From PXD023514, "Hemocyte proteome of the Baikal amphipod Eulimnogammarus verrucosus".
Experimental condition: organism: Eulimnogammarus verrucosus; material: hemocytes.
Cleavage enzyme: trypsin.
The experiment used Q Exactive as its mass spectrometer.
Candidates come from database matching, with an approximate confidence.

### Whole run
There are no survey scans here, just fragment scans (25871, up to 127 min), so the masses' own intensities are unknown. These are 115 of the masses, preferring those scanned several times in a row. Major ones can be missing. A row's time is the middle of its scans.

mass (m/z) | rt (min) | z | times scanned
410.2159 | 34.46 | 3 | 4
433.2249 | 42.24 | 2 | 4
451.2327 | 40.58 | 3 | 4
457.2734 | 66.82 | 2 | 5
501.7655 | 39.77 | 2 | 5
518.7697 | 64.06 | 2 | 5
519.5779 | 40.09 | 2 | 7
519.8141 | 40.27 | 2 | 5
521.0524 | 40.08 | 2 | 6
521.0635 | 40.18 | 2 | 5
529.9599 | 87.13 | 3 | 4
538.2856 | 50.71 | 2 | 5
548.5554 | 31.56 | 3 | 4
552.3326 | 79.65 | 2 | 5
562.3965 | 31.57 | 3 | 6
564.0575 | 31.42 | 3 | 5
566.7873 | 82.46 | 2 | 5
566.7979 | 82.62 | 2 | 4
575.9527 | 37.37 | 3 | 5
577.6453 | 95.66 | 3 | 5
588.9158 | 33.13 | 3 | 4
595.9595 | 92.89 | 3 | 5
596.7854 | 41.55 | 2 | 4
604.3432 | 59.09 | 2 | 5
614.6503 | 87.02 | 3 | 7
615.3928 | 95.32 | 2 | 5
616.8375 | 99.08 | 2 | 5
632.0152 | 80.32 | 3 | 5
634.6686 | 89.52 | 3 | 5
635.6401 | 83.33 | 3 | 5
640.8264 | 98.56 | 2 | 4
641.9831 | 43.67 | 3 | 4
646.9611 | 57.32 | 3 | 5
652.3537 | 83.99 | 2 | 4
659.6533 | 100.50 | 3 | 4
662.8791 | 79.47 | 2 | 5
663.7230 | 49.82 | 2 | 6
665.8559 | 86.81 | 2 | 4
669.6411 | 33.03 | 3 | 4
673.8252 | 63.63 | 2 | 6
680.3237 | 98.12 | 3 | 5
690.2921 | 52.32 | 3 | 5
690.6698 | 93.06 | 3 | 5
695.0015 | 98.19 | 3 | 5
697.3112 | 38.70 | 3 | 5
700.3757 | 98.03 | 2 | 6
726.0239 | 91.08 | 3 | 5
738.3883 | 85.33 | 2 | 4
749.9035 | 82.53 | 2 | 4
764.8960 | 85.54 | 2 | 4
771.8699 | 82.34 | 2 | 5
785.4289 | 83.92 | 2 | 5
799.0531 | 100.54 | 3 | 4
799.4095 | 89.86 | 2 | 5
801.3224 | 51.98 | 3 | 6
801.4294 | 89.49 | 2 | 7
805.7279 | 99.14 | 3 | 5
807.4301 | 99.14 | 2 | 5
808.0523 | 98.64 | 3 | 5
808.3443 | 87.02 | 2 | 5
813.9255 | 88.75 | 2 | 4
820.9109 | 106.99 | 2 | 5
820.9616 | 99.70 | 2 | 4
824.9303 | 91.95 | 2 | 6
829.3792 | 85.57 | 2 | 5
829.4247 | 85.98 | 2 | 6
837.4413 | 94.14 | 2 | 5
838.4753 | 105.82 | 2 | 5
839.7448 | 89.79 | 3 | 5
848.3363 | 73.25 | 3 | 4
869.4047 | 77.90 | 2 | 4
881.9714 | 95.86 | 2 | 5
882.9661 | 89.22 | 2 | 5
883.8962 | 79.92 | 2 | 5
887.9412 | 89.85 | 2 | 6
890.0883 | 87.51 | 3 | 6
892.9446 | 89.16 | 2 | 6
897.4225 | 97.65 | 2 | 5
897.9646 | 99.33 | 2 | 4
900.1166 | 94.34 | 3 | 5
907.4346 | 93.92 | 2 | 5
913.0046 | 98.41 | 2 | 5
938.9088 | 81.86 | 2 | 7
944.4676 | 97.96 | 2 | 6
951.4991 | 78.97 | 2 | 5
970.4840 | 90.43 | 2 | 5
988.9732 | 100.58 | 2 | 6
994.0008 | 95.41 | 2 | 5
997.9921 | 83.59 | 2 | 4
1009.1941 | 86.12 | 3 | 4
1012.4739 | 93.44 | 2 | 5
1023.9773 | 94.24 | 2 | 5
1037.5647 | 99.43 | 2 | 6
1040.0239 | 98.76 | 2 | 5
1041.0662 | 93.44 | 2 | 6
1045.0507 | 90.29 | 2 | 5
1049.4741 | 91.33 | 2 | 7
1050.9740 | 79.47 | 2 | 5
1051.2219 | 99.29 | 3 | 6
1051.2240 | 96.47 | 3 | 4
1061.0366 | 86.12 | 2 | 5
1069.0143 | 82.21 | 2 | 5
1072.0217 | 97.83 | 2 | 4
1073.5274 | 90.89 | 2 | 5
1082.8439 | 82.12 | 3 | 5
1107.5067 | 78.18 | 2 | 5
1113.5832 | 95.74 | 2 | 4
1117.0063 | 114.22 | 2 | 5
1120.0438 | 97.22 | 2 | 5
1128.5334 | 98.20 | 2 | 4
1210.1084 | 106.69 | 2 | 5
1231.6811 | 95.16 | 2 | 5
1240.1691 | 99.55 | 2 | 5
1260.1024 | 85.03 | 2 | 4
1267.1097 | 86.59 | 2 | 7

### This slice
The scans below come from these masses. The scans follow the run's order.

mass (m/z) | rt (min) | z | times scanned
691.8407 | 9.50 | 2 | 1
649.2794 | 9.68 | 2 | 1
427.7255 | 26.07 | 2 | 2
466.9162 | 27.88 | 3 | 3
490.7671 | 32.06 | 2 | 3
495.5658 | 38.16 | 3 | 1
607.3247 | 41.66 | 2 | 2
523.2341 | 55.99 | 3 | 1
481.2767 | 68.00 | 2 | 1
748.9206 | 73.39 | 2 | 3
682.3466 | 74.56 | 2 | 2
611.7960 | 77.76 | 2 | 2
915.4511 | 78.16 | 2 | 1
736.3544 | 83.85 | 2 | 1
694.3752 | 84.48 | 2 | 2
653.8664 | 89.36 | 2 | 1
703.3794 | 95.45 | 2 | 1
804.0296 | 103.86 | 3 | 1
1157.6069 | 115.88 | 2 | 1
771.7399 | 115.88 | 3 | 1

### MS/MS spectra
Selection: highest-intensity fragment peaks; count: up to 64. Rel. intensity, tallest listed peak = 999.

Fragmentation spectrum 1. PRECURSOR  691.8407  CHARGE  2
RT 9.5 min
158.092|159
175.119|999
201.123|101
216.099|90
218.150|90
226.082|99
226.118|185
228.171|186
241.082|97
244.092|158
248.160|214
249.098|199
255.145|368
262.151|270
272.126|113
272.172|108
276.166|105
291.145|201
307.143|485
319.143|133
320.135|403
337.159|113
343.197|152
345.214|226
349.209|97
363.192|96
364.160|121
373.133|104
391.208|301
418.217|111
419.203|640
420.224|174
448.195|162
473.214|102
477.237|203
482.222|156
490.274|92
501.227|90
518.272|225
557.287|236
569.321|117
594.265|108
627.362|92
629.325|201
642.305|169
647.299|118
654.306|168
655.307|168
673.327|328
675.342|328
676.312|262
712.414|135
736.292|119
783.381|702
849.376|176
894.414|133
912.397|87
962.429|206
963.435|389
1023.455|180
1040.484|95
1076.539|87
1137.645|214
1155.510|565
Peaks accounted for: 307.143: y2, 420.224: y3, 557.287: y4, 783.381: y6, 1040.484: y8, 1155.510: y9, 642.305: y10^2, 228.171: b2, 343.197: b3, 1076.539: b9, 894.414: y7-H2O, 1023.455: y8-NH3, 364.160: int PEH, 373.133: int DQE, 501.227: int KDQE
Proposed sequence: VKDQEPEHLC(+57.02)K, firm

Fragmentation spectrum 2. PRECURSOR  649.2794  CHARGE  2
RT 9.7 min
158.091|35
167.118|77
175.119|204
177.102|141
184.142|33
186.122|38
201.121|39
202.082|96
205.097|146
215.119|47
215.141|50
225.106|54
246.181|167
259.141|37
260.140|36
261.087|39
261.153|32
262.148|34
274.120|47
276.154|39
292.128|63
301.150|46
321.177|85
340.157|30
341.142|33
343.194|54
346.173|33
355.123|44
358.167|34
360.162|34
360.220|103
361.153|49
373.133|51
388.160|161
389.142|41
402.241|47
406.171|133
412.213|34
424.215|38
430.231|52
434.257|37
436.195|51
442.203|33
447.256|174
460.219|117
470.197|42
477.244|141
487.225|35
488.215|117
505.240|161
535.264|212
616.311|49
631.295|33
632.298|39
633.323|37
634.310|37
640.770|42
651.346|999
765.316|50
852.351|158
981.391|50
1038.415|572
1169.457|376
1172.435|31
Peaks accounted for: 175.119: y1, 262.148: y2, 535.264: y4, 765.316: y6, 852.351: y7, 981.391: y8, 1038.415: y9, 1169.457: y10, 260.140: b2, 158.091: y1-NH3, 640.770: precursor-NH3^2, 361.153: int C(+57.02)IS
Proposed sequence: KMGESDDC(+57.02)ISR, firm

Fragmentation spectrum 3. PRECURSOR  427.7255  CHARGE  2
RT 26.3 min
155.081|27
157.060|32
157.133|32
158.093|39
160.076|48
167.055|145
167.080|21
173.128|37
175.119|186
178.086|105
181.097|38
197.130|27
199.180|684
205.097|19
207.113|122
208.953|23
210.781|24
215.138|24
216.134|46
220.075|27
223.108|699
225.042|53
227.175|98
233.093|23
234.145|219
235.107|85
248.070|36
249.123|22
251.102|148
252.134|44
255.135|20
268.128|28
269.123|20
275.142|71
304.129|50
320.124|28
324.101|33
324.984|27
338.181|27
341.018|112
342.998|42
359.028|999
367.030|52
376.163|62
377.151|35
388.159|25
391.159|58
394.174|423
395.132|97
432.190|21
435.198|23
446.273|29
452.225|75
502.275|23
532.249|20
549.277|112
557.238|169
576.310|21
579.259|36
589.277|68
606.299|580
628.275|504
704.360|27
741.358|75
Peaks accounted for: 234.145: y2, 394.174: y3, 557.238: y4, 628.275: y5, 741.358: y6, 227.175: b2, 216.134: y2-H2O, 376.163: y3-H2O, 377.151: y3-NH3, 199.180: a2
Proposed sequence: LIAYC(+57.02)SK, firm

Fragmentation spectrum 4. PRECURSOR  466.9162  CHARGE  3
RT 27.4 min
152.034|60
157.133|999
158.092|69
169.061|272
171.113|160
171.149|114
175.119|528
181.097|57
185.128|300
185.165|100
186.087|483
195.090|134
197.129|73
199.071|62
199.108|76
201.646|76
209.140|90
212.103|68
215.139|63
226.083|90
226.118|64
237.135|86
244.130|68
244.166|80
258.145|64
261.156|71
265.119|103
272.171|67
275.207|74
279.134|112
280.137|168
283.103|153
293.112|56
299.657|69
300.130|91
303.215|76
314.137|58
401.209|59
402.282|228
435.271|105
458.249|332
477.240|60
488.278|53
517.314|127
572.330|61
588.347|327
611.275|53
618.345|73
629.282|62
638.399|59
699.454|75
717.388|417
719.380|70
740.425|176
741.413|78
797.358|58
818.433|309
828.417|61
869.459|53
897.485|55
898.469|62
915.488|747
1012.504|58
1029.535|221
Peaks accounted for: 175.119: y1, 303.215: y2, 402.282: y3, 201.646: y3^2, 517.314: y4, 588.347: y5, 717.388: y6, 818.433: y7, 915.488: y8, 458.249: y8^2, 1029.535: y9, 185.128: b2, 158.092: y1-NH3, 401.209: y7-NH3^2, 897.485: y8-H2O, 898.469: y8-NH3, 1012.504: y9-NH3, 157.133: a2, 171.113: int LG, 181.097: int PT-H2O, 186.087: int GQ, 199.108: int PT, 212.103: int NP, 300.130: int GQN
Proposed sequence: ALGQNPTEADVKR, firm

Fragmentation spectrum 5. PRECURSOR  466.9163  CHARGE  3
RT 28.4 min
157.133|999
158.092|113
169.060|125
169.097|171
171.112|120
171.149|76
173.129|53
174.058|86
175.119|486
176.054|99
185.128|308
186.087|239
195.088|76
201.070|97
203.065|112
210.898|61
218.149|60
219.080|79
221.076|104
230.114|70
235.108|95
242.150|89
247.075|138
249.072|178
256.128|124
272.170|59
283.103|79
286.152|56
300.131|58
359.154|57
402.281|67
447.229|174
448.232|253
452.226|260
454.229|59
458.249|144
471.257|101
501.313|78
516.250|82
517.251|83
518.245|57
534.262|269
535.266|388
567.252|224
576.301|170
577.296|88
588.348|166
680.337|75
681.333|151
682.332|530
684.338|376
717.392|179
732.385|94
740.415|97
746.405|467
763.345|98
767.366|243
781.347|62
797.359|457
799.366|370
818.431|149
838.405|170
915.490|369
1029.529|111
Same precursor as scan 4. Recurring here: that scan's y1, y3, y5, y6, y7, y8, y8^2 and y9.
Peaks accounted for: 175.119: y1, 402.281: y3, 588.348: y5, 717.392: y6, 818.431: y7, 915.490: y8, 458.249: y8^2, 1029.529: y9, 185.128: b2, 242.150: b3, 158.092: y1-NH3, 157.133: a2, 300.131: int GQN
Proposed sequence: ALGQNPTEADVKR, firm

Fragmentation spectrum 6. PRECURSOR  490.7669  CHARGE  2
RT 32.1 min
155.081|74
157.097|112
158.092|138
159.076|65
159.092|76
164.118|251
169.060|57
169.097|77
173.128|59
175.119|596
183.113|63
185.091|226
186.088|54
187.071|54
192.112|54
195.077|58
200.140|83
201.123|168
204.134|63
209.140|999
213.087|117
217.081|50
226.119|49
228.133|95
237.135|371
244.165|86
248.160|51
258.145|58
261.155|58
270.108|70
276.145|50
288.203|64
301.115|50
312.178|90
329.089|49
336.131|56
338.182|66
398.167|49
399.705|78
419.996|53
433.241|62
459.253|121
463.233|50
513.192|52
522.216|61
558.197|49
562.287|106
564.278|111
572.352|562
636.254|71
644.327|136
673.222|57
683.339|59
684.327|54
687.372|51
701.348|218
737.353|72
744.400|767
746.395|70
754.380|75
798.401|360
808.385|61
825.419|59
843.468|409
Peaks accounted for: 175.119: y1, 288.203: y2, 572.352: y5, 687.372: y6, 744.400: y7, 843.468: y8, 237.135: b2, 158.092: y1-NH3, 276.145: b3-H2O, 209.140: a2, 157.097: int VG, 200.140: int NI-CO, 228.133: int NI
Proposed sequence: HVGDLGNIR, firm

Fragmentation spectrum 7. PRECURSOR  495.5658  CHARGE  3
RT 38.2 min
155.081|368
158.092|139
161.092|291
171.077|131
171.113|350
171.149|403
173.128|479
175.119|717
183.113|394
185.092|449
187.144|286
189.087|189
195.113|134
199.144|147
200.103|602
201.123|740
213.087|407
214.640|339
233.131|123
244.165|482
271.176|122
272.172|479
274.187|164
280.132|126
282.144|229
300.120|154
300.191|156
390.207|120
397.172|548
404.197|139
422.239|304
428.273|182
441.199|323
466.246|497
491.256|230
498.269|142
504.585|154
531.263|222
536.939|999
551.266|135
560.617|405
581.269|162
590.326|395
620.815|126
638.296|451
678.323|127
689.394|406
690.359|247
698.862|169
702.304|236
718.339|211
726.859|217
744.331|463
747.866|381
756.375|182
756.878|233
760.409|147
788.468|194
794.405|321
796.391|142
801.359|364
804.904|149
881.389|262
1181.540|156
Peaks accounted for: 175.119: y1, 581.269: y4, 744.331: y5, 881.389: y6, 441.199: y6^2, 158.092: y1-NH3, 201.123: a2
Proposed sequence: EVTSSVHYENYR at M+1, fair

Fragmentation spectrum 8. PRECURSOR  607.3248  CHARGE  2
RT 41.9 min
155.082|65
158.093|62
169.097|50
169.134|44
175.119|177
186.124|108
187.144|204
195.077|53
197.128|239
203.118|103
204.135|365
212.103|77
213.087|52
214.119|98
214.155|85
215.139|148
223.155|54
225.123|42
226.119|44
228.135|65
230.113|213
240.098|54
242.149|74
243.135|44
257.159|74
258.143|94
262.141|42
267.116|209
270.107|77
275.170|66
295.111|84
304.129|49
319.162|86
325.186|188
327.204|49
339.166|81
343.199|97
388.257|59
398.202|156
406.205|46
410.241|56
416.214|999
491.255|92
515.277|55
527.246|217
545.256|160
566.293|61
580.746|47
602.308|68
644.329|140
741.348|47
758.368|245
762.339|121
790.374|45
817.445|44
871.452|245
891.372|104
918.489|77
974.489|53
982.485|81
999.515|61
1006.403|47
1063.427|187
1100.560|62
Peaks accounted for: 204.135: y2, 319.162: y3, 416.214: y4, 545.256: y5, 644.329: y6, 758.368: y7, 871.452: y8, 999.515: y9, 1100.560: y10, 215.139: b2, 343.199: b3, 186.124: y2-H2O, 398.202: y4-H2O, 527.246: y5-H2O, 741.348: y7-NH3, 982.485: y9-NH3, 491.255: y9-H2O^2, 197.128: b2-H2O, 325.186: b3-H2O, 187.144: a2, 212.103: int TQ-H2O, 213.087: int PD, 214.119: int NV, 214.155: int QL-CO, 228.135: int LN, 230.113: int TQ, 242.149: int QL, 270.107: int PDG, 327.204: int LNV
Proposed sequence: ITQLNVEPDGK, firm

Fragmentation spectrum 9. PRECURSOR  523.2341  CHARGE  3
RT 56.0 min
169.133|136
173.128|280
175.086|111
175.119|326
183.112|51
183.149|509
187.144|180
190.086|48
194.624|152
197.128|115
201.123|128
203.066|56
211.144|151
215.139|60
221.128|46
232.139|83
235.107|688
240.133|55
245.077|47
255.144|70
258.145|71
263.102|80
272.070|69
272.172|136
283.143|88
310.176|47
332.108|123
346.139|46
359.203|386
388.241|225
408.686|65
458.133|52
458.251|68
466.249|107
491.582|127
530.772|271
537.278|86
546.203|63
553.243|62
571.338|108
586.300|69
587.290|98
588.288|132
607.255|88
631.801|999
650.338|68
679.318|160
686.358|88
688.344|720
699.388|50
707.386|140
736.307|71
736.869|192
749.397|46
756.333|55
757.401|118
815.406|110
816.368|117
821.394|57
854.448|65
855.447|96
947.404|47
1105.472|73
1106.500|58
Peaks accounted for: 816.368: y7, 408.686: y7^2, 947.404: y8, 1105.472: y10, 553.243: y10^2, 263.102: b2, 258.145: y2-NH3, 346.139: b3-H2O, 235.107: a2
Proposed sequence: DFTVSAMHGDMTQK, good

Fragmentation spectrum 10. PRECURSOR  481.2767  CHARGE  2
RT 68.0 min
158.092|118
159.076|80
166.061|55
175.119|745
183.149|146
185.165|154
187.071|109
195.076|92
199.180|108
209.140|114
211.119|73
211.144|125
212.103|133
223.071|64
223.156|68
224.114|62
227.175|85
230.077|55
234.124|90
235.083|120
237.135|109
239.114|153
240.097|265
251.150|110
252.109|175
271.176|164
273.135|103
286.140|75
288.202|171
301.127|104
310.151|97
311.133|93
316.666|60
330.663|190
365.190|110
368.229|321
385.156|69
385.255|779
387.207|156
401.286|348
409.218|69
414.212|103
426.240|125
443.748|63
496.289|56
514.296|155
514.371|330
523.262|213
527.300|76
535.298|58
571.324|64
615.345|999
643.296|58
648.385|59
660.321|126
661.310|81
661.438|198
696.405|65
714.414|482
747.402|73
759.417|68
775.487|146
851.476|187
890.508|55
Peaks accounted for: 175.119: y1, 288.202: y2, 401.286: y3, 514.371: y4, 661.438: y5, 775.487: y6, 890.508: y7, 187.071: b2, 158.092: y1-NH3, 271.176: y2-NH3, 159.076: a2
Proposed sequence: ADNFIILR, firm

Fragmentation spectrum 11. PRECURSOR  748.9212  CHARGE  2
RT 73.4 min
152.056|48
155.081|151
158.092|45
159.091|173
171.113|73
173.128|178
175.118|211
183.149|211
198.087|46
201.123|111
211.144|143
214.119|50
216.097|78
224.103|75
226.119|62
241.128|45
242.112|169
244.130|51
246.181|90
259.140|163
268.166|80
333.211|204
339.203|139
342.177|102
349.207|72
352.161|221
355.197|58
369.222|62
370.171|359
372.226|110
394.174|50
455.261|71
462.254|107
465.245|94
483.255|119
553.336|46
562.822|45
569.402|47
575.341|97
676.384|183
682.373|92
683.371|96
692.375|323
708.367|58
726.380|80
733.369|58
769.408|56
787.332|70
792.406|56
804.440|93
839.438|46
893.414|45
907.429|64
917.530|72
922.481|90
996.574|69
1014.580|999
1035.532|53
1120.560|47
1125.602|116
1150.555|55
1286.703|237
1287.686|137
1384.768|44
Peaks accounted for: 246.181: y2, 333.211: y3, 462.254: y4, 575.341: y5, 676.384: y6, 804.440: y7, 917.530: y8, 1014.580: y9, 1286.703: y12, 692.375: y13^2, 211.144: b2, 268.166: b3, 355.197: b4, 483.255: b5, 996.574: y9-H2O, 1125.602: y10-NH3, 562.822: y10-H2O^2, 683.371: y13-H2O^2, 465.245: b5-H2O, 183.149: a2, 455.261: a5, 155.081: int PG, 198.087: int SQ-H2O, 216.097: int SQ, 224.103: int PGS-H2O, 226.119: int QP, 242.112: int PGS, 339.203: int QPL, 370.171: int PGSQ, 553.336: int PLQTL, 682.373: int PLQTLE
Proposed sequence: LPGSQPLQTLESVK, firm

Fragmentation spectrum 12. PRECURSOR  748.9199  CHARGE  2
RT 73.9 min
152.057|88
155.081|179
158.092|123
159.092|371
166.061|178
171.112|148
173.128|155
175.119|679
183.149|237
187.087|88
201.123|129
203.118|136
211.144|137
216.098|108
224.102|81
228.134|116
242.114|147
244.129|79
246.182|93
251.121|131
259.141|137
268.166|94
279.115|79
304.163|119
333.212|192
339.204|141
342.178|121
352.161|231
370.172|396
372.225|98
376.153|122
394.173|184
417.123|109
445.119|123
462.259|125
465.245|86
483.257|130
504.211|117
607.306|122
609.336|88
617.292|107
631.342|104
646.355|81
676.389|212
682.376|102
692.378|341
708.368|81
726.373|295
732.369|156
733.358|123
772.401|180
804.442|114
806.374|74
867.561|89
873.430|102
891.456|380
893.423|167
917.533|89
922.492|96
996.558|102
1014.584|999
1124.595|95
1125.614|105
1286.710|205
Same precursor as scan 11. The peaks in common include that scan's y3, y4, y6, y7, y8, y9, y12 and y13^2.
Peaks accounted for: 246.182: y2, 333.212: y3, 462.259: y4, 676.389: y6, 804.442: y7, 917.533: y8, 1014.584: y9, 1286.710: y12, 692.378: y13^2, 211.144: b2, 268.166: b3, 483.257: b5, 922.492: b9, 1125.614: y10-NH3, 465.245: b5-H2O, 183.149: a2, 224.102: int PGS-H2O, 242.114: int PGS, 339.204: int QPL, 370.172: int PGSQ, 682.376: int PLQTLE
Proposed sequence: LPGSQPLQTLESVK, firm

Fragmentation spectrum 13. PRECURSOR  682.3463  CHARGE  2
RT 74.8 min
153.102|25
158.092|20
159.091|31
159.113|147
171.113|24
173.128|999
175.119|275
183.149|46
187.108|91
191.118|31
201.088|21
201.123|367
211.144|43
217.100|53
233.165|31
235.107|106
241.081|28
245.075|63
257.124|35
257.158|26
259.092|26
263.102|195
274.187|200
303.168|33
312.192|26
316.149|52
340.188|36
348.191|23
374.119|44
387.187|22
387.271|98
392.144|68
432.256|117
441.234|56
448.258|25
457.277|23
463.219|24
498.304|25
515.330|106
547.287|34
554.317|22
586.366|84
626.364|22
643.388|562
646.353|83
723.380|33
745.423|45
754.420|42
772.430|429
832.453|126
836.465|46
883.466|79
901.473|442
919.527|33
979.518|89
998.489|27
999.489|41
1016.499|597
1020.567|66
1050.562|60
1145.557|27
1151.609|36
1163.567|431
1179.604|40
Peaks accounted for: 175.119: y1, 274.187: y2, 387.271: y3, 515.330: y4, 586.366: y5, 643.388: y6, 772.430: y7, 901.473: y8, 1016.499: y9, 1163.567: y10, 201.123: b2, 348.191: b3, 463.219: b4, 158.092: y1-NH3, 257.158: y2-NH3, 498.304: y4-NH3, 626.364: y6-NH3, 754.420: y7-H2O, 883.466: y8-H2O, 998.489: y9-H2O, 1145.557: y10-H2O, 173.128: a2, 235.107: int FD-CO, 241.081: int EE-H2O, 245.075: int DE, 257.124: int GAQ, 259.092: int EE, 263.102: int FD, 374.119: int DEE, 392.144: int FDE
Proposed sequence: SLFDEEGAQIVR, firm

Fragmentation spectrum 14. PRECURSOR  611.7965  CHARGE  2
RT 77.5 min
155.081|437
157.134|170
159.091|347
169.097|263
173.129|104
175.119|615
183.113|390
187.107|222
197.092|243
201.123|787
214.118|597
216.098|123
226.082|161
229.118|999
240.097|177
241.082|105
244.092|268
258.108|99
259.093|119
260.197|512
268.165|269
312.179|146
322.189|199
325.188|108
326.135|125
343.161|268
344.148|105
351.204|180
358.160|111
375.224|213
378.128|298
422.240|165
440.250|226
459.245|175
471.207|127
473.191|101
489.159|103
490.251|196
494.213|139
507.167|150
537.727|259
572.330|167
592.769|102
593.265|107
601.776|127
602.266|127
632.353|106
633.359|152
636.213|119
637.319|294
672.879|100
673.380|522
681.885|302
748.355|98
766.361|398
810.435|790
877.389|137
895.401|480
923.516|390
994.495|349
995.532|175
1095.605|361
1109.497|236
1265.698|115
Peaks accounted for: 260.197: y2, 375.224: y3, 490.251: y4, 637.319: y5, 766.361: y6, 895.401: y7, 1109.497: y9, 229.118: b2, 748.355: y6-H2O, 877.389: y7-H2O, 201.123: a2, 358.160: int VEE, 378.128: int FDD, 473.191: int DVEE
Proposed sequence: LDVEEFDDIK, firm

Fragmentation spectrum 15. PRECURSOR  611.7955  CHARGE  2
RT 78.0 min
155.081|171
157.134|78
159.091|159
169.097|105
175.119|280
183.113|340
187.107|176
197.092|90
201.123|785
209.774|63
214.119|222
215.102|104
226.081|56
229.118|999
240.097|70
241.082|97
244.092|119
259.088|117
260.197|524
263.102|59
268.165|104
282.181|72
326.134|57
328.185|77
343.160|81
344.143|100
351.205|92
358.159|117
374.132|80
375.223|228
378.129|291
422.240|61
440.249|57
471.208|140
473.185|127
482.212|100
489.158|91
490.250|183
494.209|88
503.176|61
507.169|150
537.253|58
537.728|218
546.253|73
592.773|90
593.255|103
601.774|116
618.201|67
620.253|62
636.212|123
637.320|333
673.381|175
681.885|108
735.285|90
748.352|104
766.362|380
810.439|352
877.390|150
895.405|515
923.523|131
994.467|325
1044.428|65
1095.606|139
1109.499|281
Same precursor as scan 14. Shared peaks include scan 14's b2, y2, y3, y4, y5, y6, y7 and y9.
Peaks accounted for: 260.197: y2, 375.223: y3, 490.250: y4, 637.320: y5, 766.362: y6, 895.405: y7, 994.467: y8, 1109.499: y9, 229.118: b2, 328.185: b3, 748.352: y6-H2O, 877.390: y7-H2O, 546.253: y9-H2O^2, 201.123: a2, 187.107: int DV-CO, 215.102: int DV, 263.102: int FD, 326.134: int DVE-H2O, 344.143: int DVE, 358.159: int VEE, 378.129: int FDD, 473.185: int DVEE, 507.169: int EFDD
Proposed sequence: LDVEEFDDIK, firm

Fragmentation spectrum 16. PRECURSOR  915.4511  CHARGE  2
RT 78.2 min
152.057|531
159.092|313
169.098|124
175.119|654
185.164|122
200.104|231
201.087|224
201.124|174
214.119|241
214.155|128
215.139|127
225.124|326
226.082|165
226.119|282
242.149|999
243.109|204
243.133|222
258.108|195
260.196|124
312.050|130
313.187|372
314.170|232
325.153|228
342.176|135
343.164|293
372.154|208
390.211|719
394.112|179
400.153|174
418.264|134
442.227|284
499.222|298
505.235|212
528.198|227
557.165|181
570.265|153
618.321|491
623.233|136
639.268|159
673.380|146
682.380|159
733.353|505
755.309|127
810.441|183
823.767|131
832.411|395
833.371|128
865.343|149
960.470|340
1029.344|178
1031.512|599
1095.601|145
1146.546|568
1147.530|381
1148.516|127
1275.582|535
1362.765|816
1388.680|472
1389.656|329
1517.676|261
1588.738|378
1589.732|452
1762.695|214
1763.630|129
Peaks accounted for: 175.119: y1, 390.211: y3, 505.235: y4, 618.321: y5, 733.353: y6, 832.411: y7, 960.470: y8, 1031.512: y9, 1146.546: y10, 1275.582: y11, 1388.680: y12, 1588.738: y14, 242.149: b2, 313.187: b3, 442.227: b4, 225.124: b2-NH3, 214.155: a2, 200.104: int QA, 201.087: int AE, 215.139: int EL-CO, 243.133: int EL, 314.170: int AEL, 343.164: int QVD, 1589.732: y14 M+1
Proposed sequence: LQAELEDAQVDIDTNR, firm

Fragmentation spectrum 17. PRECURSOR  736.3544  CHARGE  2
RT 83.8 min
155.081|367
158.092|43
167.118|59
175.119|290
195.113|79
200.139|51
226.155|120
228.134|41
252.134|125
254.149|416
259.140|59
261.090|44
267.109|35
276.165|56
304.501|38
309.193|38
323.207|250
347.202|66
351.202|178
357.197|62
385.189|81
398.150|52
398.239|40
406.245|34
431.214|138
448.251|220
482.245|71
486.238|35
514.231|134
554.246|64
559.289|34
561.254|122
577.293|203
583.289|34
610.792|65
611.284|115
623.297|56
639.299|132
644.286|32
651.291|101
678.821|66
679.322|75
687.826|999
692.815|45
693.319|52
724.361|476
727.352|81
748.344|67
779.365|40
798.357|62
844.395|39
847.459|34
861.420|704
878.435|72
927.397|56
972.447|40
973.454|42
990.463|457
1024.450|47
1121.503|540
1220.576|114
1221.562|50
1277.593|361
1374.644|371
Peaks accounted for: 175.119: y1, 276.165: y2, 347.202: y3, 448.251: y4, 577.293: y5, 724.361: y6, 861.420: y7, 431.214: y7^2, 990.463: y8, 1121.503: y9, 561.254: y9^2, 1220.576: y10, 610.792: y10^2, 1277.593: y11, 639.299: y11^2, 1374.644: y12, 687.826: y12^2, 195.113: b2, 252.134: b3, 351.202: b4, 482.245: b5, 611.284: b6, 748.344: b7, 1024.450: b9, 158.092: y1-NH3, 259.140: y2-NH3, 844.395: y7-NH3, 972.447: y8-H2O, 678.821: y12-H2O^2, 554.246: b10-H2O^2, 167.118: a2, 323.207: a4, 583.289: a6, 727.352: precursor-H2O^2, 155.081: int PG, 254.149: int PGV, 261.090: int ME, 267.109: int EH, 385.189: int PGVM, 398.150: int MEH, 514.231: int PGVME, 651.291: int PGVMEH, 679.322: y12-H2O^2 M+1, 973.454: y8-H2O M+1
Proposed sequence: PPGVMEHFETATR, firm

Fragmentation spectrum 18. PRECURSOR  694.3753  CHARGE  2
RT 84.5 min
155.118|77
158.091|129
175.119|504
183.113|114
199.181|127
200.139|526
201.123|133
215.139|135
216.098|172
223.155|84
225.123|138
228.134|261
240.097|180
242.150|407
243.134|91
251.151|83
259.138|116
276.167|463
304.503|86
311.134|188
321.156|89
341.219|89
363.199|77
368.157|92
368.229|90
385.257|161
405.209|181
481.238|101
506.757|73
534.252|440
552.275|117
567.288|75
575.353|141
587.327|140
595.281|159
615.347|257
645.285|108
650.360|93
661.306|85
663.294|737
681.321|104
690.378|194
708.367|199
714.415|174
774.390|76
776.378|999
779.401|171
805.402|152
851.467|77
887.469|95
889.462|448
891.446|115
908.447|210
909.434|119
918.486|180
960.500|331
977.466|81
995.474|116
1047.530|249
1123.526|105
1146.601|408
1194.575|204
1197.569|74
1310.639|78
Peaks accounted for: 175.119: y1, 276.167: y2, 363.199: y3, 575.353: y5, 690.378: y6, 805.402: y7, 918.486: y8, 1047.530: y9, 1146.601: y10, 242.150: b2, 341.219: b3, 158.091: y1-NH3, 259.138: y2-NH3, 225.123: b2-NH3
Proposed sequence: LQVELDDLVSTR, firm

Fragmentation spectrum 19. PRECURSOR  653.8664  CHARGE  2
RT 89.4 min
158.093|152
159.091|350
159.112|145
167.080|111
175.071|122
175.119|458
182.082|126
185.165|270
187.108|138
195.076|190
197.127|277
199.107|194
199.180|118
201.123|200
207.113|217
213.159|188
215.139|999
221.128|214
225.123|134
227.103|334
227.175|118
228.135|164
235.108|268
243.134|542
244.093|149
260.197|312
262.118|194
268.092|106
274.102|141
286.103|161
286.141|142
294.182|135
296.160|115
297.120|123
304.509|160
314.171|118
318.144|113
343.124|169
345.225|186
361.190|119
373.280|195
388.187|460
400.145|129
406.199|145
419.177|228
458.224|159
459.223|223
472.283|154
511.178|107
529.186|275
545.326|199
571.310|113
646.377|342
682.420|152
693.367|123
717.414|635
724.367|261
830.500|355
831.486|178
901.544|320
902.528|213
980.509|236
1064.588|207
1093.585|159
Peaks accounted for: 260.197: y2, 373.280: y3, 545.326: y5, 646.377: y6, 717.414: y7, 830.500: y8, 901.544: y9, 1064.588: y10, 243.134: b2, 406.199: b3, 225.123: b2-H2O, 388.187: b3-H2O, 459.223: b4-H2O, 215.139: a2, 274.102: int TGD, 286.141: int GDL
Proposed sequence: ELYALATGDLLK, firm

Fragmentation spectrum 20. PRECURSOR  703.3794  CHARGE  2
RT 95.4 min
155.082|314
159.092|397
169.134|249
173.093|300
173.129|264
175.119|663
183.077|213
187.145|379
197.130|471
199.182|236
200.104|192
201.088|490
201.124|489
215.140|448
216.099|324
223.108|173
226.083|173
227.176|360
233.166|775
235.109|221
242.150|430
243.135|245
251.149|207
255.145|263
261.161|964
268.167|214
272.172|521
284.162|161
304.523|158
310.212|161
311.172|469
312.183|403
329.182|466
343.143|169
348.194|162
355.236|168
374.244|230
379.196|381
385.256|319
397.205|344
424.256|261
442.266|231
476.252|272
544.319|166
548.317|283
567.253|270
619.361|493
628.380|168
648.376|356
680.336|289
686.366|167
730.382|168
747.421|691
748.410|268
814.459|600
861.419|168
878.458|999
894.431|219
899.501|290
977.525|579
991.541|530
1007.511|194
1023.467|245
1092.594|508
Peaks accounted for: 175.119: y1, 272.172: y2, 385.256: y3, 548.317: y4, 619.361: y5, 747.421: y6, 878.458: y7, 991.541: y8, 1092.594: y9, 201.088: b2, 255.145: y2-NH3, 730.382: y6-NH3, 861.419: y7-NH3, 183.077: b2-H2O, 397.205: b4-H2O, 173.093: a2, 348.194: int AYL, 476.252: int QAYL
Proposed sequence: EALTLMQAYLPR, firm

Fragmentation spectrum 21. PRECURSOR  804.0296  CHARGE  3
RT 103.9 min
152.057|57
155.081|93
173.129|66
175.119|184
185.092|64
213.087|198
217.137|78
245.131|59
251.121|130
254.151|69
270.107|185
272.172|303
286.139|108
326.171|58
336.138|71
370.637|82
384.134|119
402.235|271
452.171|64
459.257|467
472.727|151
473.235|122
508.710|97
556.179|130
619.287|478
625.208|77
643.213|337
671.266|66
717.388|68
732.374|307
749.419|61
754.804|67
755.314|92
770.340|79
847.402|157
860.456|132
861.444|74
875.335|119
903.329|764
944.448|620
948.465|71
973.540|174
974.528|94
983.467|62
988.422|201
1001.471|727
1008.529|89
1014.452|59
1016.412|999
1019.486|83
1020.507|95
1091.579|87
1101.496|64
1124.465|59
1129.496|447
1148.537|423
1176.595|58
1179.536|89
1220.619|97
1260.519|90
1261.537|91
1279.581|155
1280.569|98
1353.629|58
Peaks accounted for: 402.235: y4, 459.257: y5, 619.287: y6, 732.374: y7, 847.402: y8, 944.448: y9, 472.727: y9^2, 1001.471: y10, 1148.537: y11, 1279.581: y12, 384.134: b3, 556.179: b5, 643.213: b6, 370.637: b7^2, 903.329: b8, 452.171: b8^2, 1016.412: b9, 508.710: b9^2, 1129.496: b10, 983.467: y10-H2O, 625.208: b6-H2O, 875.335: a8, 988.422: a9, 1101.496: a10, 155.081: int GP, 185.092: int SP, 213.087: int PD, 217.137: int IM-CO, 245.131: int IM, 270.107: int GPD, 326.171: int PDI, 336.138: int MFG
Proposed sequence: DMHGDSPYLIMFGPDIC(+57.02)GPGTK at M+2, firm

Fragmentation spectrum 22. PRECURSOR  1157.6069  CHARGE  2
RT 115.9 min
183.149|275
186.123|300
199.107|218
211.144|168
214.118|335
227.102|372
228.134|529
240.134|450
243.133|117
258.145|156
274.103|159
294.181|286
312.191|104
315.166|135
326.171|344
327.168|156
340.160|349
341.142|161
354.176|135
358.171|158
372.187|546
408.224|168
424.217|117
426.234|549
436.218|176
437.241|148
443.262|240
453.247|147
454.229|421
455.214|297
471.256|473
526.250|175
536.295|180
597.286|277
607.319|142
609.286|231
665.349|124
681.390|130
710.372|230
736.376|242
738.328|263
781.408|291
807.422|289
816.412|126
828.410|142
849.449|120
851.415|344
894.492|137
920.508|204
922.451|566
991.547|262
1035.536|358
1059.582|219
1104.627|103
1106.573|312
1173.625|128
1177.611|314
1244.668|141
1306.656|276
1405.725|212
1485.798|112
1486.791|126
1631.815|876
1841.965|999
Peaks accounted for: 607.319: y6, 849.449: y8, 1059.582: y10, 1173.625: y11, 1244.668: y12, 1485.798: y14, 274.103: b3, 828.410: b8, 315.166: y3-NH3, 372.187: y4-NH3, 1486.791: y14 M+1
Proposed sequence: SGELEAQLLQANPILEAFGNAK at M+1, fair

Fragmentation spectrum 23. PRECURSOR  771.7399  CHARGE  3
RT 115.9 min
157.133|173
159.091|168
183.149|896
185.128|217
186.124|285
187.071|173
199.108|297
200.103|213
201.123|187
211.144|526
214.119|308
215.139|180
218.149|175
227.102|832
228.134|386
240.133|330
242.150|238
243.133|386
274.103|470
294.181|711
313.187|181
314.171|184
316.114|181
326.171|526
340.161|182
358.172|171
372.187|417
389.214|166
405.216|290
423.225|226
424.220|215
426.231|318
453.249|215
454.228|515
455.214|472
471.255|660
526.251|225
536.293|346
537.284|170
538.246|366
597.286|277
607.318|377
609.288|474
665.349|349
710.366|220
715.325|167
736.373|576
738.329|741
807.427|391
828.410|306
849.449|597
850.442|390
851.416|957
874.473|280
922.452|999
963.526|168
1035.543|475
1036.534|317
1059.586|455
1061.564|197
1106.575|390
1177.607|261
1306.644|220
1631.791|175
Peaks accounted for: 218.149: y2, 389.214: y4, 607.318: y6, 736.373: y7, 849.449: y8, 1059.586: y10, 274.103: b3, 715.325: b7, 828.410: b8, 201.123: y2-NH3, 372.187: y4-NH3
Proposed sequence: SGELEAQLLQANPILEAFGNAK, good

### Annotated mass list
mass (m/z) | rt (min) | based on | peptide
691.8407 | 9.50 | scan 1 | VKDQEPEHLC(+57.02)K
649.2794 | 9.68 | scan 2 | KMGESDDC(+57.02)ISR
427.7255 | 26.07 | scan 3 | LIAYC(+57.02)SK
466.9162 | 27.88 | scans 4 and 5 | ALGQNPTEADVKR
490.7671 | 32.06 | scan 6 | HVGDLGNIR
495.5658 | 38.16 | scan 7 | EVTSSVHYENYR at M+1 (uncertain)
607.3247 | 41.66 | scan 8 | ITQLNVEPDGK
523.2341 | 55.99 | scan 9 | DFTVSAMHGDMTQK
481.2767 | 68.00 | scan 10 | ADNFIILR
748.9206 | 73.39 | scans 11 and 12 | LPGSQPLQTLESVK
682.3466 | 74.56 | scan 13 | SLFDEEGAQIVR
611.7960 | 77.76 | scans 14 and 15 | LDVEEFDDIK
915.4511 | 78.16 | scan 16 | LQAELEDAQVDIDTNR
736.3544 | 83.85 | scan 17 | PPGVMEHFETATR
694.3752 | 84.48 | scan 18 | LQVELDDLVSTR
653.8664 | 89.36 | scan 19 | ELYALATGDLLK
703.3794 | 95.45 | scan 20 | EALTLMQAYLPR
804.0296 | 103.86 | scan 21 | DMHGDSPYLIMFGPDIC(+57.02)GPGTK at M+2
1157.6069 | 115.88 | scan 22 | SGELEAQLLQANPILEAFGNAK at M+1 (uncertain)
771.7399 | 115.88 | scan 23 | SGELEAQLLQANPILEAFGNAK